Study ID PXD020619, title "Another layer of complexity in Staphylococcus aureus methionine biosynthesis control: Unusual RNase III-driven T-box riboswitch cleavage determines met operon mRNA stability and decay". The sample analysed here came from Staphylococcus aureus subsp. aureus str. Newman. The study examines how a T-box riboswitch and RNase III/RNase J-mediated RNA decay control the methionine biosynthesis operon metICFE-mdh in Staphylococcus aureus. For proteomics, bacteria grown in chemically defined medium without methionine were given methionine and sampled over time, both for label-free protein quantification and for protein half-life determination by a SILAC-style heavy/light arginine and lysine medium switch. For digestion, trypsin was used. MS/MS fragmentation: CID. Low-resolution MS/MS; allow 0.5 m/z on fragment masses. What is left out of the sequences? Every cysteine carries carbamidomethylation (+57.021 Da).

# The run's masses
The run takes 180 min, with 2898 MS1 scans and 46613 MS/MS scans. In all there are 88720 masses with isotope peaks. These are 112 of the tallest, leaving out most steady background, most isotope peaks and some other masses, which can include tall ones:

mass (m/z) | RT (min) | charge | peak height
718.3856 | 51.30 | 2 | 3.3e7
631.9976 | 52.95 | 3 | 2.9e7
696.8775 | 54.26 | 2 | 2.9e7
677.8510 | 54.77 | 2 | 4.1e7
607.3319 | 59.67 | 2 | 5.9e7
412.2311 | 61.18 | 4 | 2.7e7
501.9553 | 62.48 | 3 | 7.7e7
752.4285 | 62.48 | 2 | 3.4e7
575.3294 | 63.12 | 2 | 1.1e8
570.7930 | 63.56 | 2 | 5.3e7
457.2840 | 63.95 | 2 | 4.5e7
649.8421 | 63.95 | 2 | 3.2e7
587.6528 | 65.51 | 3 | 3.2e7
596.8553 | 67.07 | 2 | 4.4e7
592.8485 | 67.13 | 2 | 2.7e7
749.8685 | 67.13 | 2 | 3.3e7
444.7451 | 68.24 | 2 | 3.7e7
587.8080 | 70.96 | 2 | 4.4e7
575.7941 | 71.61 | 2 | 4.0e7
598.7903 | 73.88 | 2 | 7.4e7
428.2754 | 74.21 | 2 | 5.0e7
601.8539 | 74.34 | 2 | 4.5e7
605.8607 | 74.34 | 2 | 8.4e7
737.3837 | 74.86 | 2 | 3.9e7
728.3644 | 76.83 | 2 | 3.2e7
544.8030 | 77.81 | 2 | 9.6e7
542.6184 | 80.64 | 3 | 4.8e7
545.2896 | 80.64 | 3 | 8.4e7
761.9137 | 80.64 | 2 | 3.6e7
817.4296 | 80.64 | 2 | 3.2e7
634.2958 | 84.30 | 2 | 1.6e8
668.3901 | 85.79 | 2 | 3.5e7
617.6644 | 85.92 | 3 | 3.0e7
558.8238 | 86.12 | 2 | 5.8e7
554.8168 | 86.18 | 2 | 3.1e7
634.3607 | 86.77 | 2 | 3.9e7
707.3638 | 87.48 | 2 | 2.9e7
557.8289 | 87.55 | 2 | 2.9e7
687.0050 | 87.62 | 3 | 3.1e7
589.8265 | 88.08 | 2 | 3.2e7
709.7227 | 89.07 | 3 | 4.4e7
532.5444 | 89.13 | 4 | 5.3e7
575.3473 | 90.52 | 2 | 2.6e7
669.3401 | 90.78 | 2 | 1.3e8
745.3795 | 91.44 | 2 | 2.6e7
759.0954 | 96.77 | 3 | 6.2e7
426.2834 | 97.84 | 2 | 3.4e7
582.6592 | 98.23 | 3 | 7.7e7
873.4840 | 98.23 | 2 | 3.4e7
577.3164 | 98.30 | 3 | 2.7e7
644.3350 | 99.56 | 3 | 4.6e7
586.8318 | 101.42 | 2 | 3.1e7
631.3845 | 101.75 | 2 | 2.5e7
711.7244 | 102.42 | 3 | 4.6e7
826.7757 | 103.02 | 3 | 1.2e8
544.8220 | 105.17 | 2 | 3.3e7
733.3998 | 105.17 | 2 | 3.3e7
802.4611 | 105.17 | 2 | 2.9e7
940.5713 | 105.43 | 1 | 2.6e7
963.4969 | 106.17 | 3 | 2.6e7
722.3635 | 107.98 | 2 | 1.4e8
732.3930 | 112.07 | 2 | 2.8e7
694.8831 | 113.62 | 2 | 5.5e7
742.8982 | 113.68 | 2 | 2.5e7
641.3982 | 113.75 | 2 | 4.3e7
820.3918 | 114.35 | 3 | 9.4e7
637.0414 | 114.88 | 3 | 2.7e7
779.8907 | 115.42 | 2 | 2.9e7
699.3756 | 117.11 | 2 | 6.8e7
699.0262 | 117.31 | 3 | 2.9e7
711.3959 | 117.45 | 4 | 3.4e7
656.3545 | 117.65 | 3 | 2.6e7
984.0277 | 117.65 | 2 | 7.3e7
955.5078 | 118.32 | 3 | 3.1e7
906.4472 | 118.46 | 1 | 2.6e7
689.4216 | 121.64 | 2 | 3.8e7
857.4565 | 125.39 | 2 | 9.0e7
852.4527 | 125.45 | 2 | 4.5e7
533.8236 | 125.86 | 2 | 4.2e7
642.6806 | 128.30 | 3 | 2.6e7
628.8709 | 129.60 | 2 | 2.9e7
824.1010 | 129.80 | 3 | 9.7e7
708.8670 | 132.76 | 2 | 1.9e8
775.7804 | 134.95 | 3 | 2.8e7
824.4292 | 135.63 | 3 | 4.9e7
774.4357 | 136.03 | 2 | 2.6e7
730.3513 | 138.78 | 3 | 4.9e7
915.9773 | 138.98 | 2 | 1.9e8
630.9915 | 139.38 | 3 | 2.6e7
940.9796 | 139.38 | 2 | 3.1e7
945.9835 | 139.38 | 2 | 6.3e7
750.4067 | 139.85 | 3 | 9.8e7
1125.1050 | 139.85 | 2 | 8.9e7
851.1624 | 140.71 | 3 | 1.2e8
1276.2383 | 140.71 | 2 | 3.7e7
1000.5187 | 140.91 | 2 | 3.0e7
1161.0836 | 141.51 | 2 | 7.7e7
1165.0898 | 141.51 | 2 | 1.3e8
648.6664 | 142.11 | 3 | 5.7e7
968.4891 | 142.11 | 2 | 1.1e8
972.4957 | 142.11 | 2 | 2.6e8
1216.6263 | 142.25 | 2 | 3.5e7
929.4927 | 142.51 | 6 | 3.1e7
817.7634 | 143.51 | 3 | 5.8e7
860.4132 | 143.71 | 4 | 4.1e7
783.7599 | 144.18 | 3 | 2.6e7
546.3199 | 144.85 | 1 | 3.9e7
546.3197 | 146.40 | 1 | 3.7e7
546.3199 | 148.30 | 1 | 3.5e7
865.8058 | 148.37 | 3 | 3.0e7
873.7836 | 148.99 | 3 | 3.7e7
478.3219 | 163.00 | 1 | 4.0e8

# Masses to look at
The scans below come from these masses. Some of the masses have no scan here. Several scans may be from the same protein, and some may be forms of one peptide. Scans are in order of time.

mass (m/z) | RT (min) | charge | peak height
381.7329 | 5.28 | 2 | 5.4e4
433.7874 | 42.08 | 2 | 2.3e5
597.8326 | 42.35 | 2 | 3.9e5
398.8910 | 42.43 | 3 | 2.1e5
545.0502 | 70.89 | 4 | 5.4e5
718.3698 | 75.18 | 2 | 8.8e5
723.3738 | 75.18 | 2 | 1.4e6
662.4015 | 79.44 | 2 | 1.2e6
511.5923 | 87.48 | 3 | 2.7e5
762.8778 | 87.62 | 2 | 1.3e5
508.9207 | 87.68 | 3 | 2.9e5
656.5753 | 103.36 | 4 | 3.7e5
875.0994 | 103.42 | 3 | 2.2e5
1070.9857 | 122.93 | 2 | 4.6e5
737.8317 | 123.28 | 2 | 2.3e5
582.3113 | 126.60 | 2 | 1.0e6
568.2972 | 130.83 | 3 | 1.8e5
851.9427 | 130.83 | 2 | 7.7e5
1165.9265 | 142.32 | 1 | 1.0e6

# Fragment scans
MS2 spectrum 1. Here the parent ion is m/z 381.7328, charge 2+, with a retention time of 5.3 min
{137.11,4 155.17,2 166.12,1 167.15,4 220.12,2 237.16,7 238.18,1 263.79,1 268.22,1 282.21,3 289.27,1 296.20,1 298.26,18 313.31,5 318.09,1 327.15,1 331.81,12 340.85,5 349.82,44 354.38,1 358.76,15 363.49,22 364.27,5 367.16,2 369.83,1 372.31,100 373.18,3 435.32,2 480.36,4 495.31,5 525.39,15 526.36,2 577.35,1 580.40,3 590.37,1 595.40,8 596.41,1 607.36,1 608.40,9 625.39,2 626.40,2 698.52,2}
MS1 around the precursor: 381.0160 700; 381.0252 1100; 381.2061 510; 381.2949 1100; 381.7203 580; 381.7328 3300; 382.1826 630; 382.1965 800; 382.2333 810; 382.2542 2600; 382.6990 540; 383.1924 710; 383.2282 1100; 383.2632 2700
Rank 1: AR(+10)GEAIK(+8) (prob. 35%)
From: Ribonucleoside-diphosphate reductase (nrdE, A0A0H3KF30), if the peptide is right
Identified fragments:
y1	155.17
y5	525.39
b5	495.31
b6	608.40
y1-H2O	137.11
a6	580.40
p-H2O++	372.31
y5 M+1	526.36

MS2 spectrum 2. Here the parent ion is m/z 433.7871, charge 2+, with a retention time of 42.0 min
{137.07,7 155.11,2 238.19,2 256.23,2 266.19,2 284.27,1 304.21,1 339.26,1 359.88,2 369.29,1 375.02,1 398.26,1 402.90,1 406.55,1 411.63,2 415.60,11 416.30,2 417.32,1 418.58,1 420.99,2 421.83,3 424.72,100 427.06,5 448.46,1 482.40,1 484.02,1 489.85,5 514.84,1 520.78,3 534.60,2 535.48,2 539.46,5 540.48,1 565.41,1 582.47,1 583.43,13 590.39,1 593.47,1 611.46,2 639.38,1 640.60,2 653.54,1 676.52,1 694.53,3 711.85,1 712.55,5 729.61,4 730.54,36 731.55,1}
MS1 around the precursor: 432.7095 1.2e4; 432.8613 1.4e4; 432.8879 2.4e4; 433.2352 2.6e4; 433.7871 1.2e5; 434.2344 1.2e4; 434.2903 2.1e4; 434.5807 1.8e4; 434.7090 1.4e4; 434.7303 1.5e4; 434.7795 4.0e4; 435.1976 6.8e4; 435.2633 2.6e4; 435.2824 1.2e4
Rank 1: K(+8)FTLLTK(+8) (prob. 99%)
From: Lysine--tRNA ligase (lysS, P67609)
Identified fragments:
y5	583.43
y6	730.54
b5	611.46
y1-H2O	137.07
b6-H2O	694.53
p-H2O++	424.72
y6 M+1	731.55

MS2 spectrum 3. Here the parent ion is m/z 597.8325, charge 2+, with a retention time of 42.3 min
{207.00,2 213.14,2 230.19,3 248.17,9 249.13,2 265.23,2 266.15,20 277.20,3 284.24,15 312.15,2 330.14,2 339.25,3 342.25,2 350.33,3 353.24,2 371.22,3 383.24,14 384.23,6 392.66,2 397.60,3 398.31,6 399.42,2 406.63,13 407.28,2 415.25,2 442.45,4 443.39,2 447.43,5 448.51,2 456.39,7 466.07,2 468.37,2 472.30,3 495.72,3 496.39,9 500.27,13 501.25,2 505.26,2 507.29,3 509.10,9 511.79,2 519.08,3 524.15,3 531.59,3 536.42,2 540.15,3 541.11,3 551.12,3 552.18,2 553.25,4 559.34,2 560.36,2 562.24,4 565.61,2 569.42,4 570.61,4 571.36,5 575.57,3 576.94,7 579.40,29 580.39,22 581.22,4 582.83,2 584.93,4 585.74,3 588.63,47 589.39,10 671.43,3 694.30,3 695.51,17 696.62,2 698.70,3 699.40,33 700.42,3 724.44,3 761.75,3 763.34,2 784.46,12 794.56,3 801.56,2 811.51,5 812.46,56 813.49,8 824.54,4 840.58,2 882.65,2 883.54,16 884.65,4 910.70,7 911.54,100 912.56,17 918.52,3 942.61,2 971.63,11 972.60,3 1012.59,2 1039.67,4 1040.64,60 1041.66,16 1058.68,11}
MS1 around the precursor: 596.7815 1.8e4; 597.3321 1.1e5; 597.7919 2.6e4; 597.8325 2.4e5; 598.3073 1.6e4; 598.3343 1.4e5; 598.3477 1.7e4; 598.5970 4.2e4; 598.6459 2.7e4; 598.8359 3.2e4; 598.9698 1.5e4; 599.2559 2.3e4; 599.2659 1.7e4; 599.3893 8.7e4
Rank 1: GR(+10)FEAQLVEK(+8) (prob. 99%)
From: Lysine--tRNA ligase (lysS, P67609)
Identified fragments:
y2	284.24
y3	383.24
y4	496.39
y6	695.51
y7	824.54
y8	971.63
b3	371.22
b4	500.27
b5	571.36
b6	699.40
b7	812.46
b8	911.54
b9	1040.64
y2-H2O	266.15
b3-H2O	353.24
b5-H2O	553.25
b7-H2O	794.56
a4	472.30
a6	671.43
a7	784.46
a8	883.54
p-H2O++	588.63
b4 M+1	501.25
y6 M+1	696.62
b6 M+1	700.42
b7 M+1	813.49
b8 M+1	912.56
y8 M+1	972.60
b9 M+1	1041.66

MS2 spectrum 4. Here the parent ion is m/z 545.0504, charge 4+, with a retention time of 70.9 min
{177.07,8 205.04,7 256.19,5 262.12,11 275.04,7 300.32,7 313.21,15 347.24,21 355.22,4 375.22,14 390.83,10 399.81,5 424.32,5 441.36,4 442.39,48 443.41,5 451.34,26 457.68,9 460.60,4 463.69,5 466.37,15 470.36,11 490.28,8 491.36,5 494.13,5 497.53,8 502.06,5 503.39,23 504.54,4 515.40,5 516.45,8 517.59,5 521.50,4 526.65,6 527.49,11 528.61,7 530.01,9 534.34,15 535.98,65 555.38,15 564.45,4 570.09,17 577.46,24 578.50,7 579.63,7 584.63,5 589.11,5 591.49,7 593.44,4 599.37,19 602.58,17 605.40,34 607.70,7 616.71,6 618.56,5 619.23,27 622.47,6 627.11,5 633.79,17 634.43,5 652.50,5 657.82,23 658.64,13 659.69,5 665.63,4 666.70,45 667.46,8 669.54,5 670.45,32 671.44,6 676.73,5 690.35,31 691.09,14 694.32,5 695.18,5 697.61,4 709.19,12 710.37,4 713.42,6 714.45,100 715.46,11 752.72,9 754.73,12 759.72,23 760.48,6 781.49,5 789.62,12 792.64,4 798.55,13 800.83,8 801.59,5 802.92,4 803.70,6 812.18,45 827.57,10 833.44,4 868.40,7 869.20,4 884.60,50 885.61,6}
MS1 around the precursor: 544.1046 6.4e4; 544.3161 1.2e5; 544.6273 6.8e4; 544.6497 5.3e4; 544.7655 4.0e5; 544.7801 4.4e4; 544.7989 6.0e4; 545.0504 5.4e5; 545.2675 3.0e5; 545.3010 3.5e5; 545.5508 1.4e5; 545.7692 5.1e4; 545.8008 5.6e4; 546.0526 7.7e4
Rank 1: SLR(+10)PLPDK(+8)FHGLQDIEQR(+10) (prob. 99%)
From: Lysine--tRNA ligase (lysS, P67609)
Identified fragments:
y2	313.21
y3	442.39
y4	555.38
y5	670.45
y6	798.55
y12++	752.72
b5	577.46
b7	789.62
b10++	605.40
b11++	633.79
b12++	690.35
b13++	754.73
b14++	812.18
y3-H2O	424.32
y6-NH3	781.49
y3 M+1	443.41
b5 M+1	578.50
y5 M+1	671.44

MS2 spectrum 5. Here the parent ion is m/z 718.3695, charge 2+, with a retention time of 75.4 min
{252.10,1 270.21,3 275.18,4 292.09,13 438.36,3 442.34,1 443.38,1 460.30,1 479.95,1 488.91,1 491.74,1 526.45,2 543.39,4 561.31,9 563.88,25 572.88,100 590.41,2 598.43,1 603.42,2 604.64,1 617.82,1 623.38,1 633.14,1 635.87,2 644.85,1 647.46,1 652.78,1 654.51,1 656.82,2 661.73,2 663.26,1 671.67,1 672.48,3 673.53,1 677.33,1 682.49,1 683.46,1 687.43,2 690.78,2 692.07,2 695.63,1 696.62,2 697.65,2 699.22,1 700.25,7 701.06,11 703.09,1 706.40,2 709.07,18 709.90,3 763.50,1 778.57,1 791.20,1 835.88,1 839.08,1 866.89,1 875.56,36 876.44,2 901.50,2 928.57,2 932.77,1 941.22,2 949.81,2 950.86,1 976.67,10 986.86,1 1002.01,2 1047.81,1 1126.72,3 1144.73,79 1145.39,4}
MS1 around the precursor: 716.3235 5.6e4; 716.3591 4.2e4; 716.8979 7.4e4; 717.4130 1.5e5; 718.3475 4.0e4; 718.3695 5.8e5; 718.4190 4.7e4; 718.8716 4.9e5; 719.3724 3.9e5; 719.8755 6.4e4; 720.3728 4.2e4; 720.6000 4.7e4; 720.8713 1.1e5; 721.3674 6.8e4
Rank 1: YQPATPTFLNAGR (prob. 99%)
From: Ribonucleoside-diphosphate reductase (nrdE, A0A0H3KF30)
Identified fragments:
y8	875.56
y8++	438.36
y9	976.67
y11	1144.73
y11++	572.88
b2	292.09
b5	561.31
y11-H2O	1126.72
y11-H2O++	563.88
b2-NH3	275.18
b5-H2O	543.39
y8 M+1	876.44

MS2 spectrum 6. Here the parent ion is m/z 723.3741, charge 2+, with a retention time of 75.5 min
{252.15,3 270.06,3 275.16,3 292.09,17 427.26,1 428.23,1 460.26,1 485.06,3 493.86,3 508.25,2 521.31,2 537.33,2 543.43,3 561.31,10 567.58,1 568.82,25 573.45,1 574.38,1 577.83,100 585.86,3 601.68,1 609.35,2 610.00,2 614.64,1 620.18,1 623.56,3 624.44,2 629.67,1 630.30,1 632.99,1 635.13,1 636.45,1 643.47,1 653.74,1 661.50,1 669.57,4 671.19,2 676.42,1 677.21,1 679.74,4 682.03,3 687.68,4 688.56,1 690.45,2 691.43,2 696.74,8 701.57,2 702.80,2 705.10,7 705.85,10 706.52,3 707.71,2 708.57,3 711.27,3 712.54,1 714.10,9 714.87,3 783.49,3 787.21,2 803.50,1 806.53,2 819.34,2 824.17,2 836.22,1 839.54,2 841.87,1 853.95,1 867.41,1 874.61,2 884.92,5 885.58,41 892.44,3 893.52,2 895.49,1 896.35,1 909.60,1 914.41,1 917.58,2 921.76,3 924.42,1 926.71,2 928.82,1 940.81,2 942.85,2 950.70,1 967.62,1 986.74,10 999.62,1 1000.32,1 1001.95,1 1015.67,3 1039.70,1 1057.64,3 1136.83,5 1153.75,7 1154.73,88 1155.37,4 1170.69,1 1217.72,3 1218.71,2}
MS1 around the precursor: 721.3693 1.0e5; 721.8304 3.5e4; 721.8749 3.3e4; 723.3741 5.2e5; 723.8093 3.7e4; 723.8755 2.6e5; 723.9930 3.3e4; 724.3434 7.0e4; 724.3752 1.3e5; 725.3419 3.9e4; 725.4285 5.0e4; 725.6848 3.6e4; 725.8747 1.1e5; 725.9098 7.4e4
Compared with scan 5, the neutral mass is about 10.01 Da heavier. The peaks in common include that scan's b2 and b5. Moved by the same mass, divided by the ion's charge: that scan's y8 to 885.58, y9 to 986.74, y11 to 1154.73, y11++ to 577.83.
Rank 1: YQPATPTFLNAGR(+10) (prob. 99%)
From: Ribonucleoside-diphosphate reductase (nrdE, A0A0H3KF30)
Identified fragments:
y8	885.58
y9	986.74
y9++	493.86
y10	1057.64
y11	1154.73
y11++	577.83
b2	292.09
b5	561.31
y11-H2O	1136.83
y11-H2O++	568.82
b2-NH3	275.16
b5-H2O	543.43
p-H2O++	714.10

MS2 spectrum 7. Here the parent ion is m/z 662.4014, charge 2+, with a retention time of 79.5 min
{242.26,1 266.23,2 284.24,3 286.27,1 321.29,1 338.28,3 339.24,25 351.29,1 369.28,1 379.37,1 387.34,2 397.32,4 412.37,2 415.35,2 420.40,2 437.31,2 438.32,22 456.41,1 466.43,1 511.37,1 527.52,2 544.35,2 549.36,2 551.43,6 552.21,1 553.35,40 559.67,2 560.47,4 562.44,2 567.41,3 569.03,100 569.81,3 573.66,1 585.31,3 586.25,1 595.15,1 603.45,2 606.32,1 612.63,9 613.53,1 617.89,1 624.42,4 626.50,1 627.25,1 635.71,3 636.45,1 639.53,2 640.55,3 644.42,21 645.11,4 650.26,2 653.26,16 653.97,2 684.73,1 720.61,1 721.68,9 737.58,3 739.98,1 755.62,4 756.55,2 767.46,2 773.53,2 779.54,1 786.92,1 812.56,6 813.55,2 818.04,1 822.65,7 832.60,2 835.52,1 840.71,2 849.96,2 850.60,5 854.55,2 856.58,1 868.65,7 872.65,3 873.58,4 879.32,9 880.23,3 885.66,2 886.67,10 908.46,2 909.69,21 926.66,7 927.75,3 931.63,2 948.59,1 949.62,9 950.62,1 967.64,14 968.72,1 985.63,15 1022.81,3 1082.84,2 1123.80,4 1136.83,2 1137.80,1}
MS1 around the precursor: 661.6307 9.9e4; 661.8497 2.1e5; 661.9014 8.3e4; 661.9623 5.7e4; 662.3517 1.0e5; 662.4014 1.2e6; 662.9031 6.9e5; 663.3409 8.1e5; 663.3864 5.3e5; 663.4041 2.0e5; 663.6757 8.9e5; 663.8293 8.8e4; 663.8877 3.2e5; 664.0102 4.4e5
Rank 1: LSTISTGLIVPSK(+8) (prob. 99%)
From: Ribonucleoside-diphosphate reductase (nrdE, A0A0H3KF30)
Identified fragments:
y3	339.24
y4	438.32
y5	551.43
y7	721.68
y8	822.65
y9	909.69
y10	1022.81
y11	1123.80
y11++	562.44
b4	415.35
b8	773.53
b9	886.67
b10	985.63
y11-H2O++	553.35
b3-H2O	284.24
b4-H2O	397.32
b8-H2O	755.62
b9-H2O	868.65
b10-H2O	967.64
a4	387.34
p-H2O++	653.26
b8-H2O M+1	756.55
b10-H2O M+1	968.72

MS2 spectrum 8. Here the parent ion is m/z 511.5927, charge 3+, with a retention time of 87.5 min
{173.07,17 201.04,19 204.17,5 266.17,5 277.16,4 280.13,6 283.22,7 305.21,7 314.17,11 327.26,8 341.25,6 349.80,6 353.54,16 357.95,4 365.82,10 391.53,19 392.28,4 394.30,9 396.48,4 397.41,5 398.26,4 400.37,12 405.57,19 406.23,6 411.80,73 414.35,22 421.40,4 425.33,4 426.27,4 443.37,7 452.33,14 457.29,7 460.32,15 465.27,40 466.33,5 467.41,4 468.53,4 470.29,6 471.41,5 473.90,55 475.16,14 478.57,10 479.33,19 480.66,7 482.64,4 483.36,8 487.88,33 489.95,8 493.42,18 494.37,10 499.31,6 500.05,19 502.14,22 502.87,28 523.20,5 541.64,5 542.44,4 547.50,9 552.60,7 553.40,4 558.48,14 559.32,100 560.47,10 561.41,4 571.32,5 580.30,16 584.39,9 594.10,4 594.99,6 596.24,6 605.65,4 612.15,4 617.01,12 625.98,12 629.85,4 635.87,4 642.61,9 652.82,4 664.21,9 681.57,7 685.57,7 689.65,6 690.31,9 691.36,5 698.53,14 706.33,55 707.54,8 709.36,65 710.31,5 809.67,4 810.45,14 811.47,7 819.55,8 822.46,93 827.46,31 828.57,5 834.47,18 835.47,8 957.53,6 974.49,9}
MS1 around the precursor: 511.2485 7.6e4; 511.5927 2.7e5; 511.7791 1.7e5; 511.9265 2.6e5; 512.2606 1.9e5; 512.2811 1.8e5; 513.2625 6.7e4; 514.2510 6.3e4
Rank 1: YGHILNEFFEQK(+8) (prob. 99%)
From: Lysine--tRNA ligase (lysS, P67609)
Identified fragments:
y2	283.22
y4	559.32
y5	706.33
y7++	475.16
b5	584.39
b6	698.53
b7	827.46
b7++	414.35
b8	974.49
b8++	487.88
b10++	625.98
b11++	690.31
y3-H2O	394.30
b10-H2O++	617.01
y4 M+1	560.47
b7 M+1	828.57

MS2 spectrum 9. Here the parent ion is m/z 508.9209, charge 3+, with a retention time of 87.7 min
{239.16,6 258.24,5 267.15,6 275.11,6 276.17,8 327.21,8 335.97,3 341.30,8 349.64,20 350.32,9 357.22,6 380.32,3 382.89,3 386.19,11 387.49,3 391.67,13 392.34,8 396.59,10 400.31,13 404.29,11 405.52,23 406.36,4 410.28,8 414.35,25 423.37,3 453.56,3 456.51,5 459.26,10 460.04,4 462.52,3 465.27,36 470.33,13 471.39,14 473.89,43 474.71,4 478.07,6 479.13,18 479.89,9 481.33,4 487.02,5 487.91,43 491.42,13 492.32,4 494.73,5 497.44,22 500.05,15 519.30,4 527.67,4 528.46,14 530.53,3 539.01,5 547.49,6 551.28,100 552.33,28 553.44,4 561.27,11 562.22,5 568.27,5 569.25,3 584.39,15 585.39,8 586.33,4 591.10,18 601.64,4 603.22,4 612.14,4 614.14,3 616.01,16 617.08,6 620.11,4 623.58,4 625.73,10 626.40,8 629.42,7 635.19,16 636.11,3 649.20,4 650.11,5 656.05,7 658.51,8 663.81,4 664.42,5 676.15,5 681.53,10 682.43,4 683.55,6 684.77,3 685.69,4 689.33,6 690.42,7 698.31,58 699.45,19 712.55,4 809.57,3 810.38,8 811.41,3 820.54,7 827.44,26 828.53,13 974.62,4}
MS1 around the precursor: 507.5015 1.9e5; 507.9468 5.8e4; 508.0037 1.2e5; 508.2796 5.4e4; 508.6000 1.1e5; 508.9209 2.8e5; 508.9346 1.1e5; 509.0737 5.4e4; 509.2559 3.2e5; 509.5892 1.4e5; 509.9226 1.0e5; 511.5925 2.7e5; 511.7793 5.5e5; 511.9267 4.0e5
Compared with scan 8, the neutral mass is about 8.02 Da lighter. Shared peaks include that scan's b8++ and b10++. Moved by the same mass: that scan's y2 to 275.11, y4 to 551.28.
Rank 1: YGHILNEFFEQK (prob. 99%)
From: Lysine--tRNA ligase (lysS, P67609)
Identified fragments:
y2	275.11
y3	404.29
y4	551.28
b8++	487.91
b9++	561.27
b10++	625.73
y3-H2O	386.19
b6++ or y5++	349.64
y6++ or b7++	414.35
y7++ or b4	471.39
b5 or y9++	584.39
y5 or b6	698.31
y6-NH3 or b7-NH3	810.38
y6 or b7	827.44
y4 M+1	552.33

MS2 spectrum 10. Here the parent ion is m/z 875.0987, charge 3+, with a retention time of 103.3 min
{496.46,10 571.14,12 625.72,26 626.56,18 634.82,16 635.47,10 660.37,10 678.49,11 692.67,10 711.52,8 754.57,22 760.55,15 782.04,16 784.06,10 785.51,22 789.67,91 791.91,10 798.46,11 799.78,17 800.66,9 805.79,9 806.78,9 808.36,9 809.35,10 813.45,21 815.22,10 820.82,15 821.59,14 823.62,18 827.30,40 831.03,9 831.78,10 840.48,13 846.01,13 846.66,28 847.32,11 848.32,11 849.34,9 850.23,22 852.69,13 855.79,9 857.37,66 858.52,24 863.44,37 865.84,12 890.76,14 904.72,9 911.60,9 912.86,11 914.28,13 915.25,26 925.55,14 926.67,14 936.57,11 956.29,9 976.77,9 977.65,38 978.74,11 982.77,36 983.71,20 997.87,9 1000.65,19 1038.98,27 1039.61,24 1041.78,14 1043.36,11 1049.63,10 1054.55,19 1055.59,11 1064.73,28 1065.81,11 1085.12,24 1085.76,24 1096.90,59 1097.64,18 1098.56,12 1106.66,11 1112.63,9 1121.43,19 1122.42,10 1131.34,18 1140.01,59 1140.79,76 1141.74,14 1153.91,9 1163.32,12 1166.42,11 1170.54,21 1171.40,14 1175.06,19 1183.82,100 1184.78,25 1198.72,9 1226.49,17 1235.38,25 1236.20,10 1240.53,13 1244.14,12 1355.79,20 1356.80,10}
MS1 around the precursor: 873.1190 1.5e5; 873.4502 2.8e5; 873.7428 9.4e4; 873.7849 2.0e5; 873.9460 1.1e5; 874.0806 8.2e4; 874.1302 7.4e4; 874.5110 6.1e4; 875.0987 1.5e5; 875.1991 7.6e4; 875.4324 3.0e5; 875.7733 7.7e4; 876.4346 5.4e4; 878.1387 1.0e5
Rank 1: SGLSSDLK(+8)EEWDQYSK(+8)EELVEK(+8) (prob. 99%)
From: Lysine--tRNA ligase (lysS, P67609)
Identified fragments:
y4	496.46
y6	754.57
y7	890.76
y8	977.65
y9	1140.79
y11++	692.67
y12++	785.51
y13++	850.23
y15++	982.77
y17++	1096.90
y18++	1140.01
y19++	1183.82
y19+++	789.67
y20+++	827.30
b7	660.37
b9	925.55
b10	1054.55
b12	1355.79
b12++	678.49
b18++	1064.73
b19++	1121.43
b21++	1235.38
y8 M+1	978.74
b10 M+1	1055.59
y9 M+1	1141.74
b12 M+1	1356.80

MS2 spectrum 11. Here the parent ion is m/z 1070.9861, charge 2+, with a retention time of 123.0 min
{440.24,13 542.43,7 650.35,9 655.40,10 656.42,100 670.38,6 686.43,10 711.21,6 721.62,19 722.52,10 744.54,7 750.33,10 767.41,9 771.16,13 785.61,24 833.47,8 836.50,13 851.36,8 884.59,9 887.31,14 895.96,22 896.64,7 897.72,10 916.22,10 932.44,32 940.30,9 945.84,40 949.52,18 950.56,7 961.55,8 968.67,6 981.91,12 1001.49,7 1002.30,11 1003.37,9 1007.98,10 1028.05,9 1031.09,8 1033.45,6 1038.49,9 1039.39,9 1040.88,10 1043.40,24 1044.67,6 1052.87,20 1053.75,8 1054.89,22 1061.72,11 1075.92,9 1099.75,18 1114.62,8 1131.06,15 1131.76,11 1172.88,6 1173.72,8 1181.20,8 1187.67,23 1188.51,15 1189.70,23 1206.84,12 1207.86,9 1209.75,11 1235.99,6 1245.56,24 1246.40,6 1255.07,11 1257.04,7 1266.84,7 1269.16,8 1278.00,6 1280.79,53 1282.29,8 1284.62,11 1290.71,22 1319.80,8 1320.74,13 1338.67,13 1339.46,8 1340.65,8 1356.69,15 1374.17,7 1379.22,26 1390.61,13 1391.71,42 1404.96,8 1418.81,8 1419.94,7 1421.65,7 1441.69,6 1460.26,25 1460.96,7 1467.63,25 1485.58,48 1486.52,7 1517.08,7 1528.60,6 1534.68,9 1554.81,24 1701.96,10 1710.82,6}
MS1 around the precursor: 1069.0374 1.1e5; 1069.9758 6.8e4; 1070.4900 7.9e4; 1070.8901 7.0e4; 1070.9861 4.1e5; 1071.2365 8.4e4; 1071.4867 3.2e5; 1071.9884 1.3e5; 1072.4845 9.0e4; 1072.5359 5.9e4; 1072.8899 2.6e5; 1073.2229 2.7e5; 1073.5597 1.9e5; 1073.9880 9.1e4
Rank 1: YFEFYTTQEFEPQFEK(+8) (prob. 99%)
From: Ribonucleoside-diphosphate reductase (nrdE, A0A0H3KF30)
Identified fragments:
y5	656.42
y6	785.61
y7	932.44
y8	1061.72
y9	1189.70
y10	1290.71
y11	1391.71
y12	1554.81
y13	1701.96
y14++	916.22
b3	440.24
b5	750.33
b6	851.36
b10	1356.69
b11	1485.58
b13	1710.82
y4-NH3	542.43
y8-NH3	1044.67
b6-H2O	833.47
b10-H2O	1338.67
b11-H2O	1467.63
b11 M+1	1486.52

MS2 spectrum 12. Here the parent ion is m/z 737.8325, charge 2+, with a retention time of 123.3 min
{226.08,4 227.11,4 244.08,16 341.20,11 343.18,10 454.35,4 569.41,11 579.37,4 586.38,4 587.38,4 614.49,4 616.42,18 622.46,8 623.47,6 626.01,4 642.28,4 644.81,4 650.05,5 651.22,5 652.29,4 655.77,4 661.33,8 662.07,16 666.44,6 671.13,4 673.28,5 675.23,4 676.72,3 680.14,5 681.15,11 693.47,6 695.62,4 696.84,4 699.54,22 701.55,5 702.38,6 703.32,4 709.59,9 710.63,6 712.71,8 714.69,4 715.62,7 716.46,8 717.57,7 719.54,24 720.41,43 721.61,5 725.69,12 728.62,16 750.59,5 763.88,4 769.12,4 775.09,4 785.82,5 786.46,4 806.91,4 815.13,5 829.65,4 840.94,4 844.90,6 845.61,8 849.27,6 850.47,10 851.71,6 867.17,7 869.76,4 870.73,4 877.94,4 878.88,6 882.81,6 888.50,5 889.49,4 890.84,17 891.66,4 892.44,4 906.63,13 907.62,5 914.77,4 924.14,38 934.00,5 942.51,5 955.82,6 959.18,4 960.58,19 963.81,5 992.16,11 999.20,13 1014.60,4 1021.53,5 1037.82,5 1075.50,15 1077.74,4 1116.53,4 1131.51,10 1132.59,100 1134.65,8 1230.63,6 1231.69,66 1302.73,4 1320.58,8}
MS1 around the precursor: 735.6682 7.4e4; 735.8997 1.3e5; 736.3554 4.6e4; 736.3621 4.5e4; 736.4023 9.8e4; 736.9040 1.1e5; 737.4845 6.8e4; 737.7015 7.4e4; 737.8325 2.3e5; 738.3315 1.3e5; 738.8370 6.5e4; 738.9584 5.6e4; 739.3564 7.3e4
Rank 1: DQVGDDEFDLWK(+8) (prob. 99%)
From: Lysine--tRNA ligase (lysS, P67609)
Identified fragments:
y2	341.20
y3	454.35
y4	569.41
y5	716.46
y6	845.61
y7	960.58
y8	1075.50
y9	1132.59
y10	1231.69
y10++	616.42
b2	244.08
b3	343.18
b8	906.63
b9	1021.53
b10	1134.65
b11	1320.58
y5-NH3	699.54
y7-H2O	942.51
b2-H2O	226.08
b8-H2O	888.50
b10-H2O	1116.53
b11-H2O	1302.73
b8 M+1	907.62

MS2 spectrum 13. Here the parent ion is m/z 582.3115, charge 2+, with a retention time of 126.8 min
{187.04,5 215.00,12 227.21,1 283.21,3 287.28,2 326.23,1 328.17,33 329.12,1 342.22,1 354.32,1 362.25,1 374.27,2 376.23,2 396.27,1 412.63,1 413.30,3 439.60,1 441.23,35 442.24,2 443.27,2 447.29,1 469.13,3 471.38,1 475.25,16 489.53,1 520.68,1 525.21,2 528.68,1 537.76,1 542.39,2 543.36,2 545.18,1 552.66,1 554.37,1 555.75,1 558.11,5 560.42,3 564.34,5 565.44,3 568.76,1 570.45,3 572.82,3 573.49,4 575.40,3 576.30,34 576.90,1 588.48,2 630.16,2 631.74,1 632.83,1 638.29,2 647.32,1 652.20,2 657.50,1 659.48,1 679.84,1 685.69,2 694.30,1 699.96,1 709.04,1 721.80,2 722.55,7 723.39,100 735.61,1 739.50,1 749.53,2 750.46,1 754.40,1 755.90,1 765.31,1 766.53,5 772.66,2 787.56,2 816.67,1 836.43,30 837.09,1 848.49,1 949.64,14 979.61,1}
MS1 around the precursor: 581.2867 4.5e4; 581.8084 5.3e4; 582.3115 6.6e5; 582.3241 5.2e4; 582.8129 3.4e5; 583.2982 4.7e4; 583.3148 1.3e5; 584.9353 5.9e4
Rank 1: DVLLFPYMR(+10) (prob. 99%)
From: Lysine--tRNA ligase (lysS, P67609)
Identified fragments:
y4	576.30
y5	723.39
y6	836.43
y7	949.64
y7++	475.25
b2	215.00
b3	328.17
b4	441.23
b5	588.48
b5-H2O	570.45
a2	187.04
a4	413.30
a5	560.42
p-H2O++	573.49
b4 M+1	442.24

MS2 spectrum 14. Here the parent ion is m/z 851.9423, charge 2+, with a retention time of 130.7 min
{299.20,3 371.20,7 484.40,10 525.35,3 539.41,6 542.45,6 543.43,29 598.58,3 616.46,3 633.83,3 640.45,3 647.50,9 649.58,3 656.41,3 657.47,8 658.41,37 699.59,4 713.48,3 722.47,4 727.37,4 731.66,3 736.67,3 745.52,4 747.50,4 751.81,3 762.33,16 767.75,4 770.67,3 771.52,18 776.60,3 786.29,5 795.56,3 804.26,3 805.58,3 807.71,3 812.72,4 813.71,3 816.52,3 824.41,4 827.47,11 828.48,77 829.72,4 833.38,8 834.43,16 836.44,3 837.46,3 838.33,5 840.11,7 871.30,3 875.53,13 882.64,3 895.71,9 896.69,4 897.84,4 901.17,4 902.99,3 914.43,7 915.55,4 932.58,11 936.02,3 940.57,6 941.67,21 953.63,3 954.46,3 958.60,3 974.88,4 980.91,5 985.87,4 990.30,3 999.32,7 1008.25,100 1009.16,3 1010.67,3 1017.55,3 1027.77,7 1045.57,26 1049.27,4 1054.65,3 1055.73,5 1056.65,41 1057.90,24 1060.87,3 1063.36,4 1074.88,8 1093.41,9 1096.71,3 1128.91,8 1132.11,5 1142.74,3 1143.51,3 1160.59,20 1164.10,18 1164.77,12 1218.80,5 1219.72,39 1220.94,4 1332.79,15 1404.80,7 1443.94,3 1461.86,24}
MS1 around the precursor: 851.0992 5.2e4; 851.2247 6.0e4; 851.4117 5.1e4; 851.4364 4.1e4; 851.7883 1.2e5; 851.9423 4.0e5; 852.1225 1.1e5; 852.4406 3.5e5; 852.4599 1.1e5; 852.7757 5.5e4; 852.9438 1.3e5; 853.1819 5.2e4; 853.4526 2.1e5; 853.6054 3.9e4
Rank 1: LQELYDLGIDPFGSK(+8) (prob. 99%)
From: Lysine--tRNA ligase (lysS, P67609)
Identified fragments:
y3	299.20
y5	543.43
y6	658.41
y7	771.52
y8	828.48
y9	941.67
y10	1056.65
y11	1219.72
y12	1332.79
b3	371.20
b4	484.40
b5	647.50
b6	762.33
b7	875.53
b8	932.58
b9	1045.57
b10	1160.59
b12	1404.80
y5-H2O	525.35
y6-H2O	640.45
b6-NH3	745.52
b10-H2O	1142.74
y13 or b13	1461.86

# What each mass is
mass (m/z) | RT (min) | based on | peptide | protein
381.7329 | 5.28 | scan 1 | AR(+10)GEAIK(+8) (only a guess) | nrdE, if the peptide is right
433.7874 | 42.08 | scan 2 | K(+8)FTLLTK(+8) | lysS
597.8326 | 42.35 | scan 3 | GR(+10)FEAQLVEK(+8) | lysS
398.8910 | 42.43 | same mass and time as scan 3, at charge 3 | GR(+10)FEAQLVEK(+8) | lysS
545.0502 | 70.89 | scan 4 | SLR(+10)PLPDK(+8)FHGLQDIEQR(+10) | lysS
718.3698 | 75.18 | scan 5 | YQPATPTFLNAGR | nrdE
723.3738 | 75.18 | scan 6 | YQPATPTFLNAGR(+10) | nrdE
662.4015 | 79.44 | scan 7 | LSTISTGLIVPSK(+8) | nrdE
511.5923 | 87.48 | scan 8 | YGHILNEFFEQK(+8) | lysS
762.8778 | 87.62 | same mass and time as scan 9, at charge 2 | YGHILNEFFEQK | lysS
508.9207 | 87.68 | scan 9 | YGHILNEFFEQK | lysS
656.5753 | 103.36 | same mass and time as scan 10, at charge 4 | SGLSSDLK(+8)EEWDQYSK(+8)EELVEK(+8) | lysS
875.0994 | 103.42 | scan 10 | SGLSSDLK(+8)EEWDQYSK(+8)EELVEK(+8) | lysS
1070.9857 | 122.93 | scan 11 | YFEFYTTQEFEPQFEK(+8) | nrdE
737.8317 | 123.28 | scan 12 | DQVGDDEFDLWK(+8) | lysS
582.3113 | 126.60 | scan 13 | DVLLFPYMR(+10) | lysS
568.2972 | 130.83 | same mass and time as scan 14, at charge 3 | LQELYDLGIDPFGSK(+8) | lysS
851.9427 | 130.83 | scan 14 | LQELYDLGIDPFGSK(+8) | lysS
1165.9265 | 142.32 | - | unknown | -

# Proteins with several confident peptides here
- Scans 2, 3, 4, 8, 9, 10, 12, 13 and 14: 8 peptides of Lysine--tRNA ligase (lysS, P67609). These scans cover residues 16-30, 34-55, 95-106, 134-158, 359-370, 429-438 and 485-493 of its 495 residues.
- Scans 5, 6, 7 and 11: 3 peptides of Ribonucleoside-diphosphate reductase (nrdE, A0A0H3KF30). These scans cover residues 167-179, 293-305 and 545-560 of its 718 residues. Scan 1 may belong here too.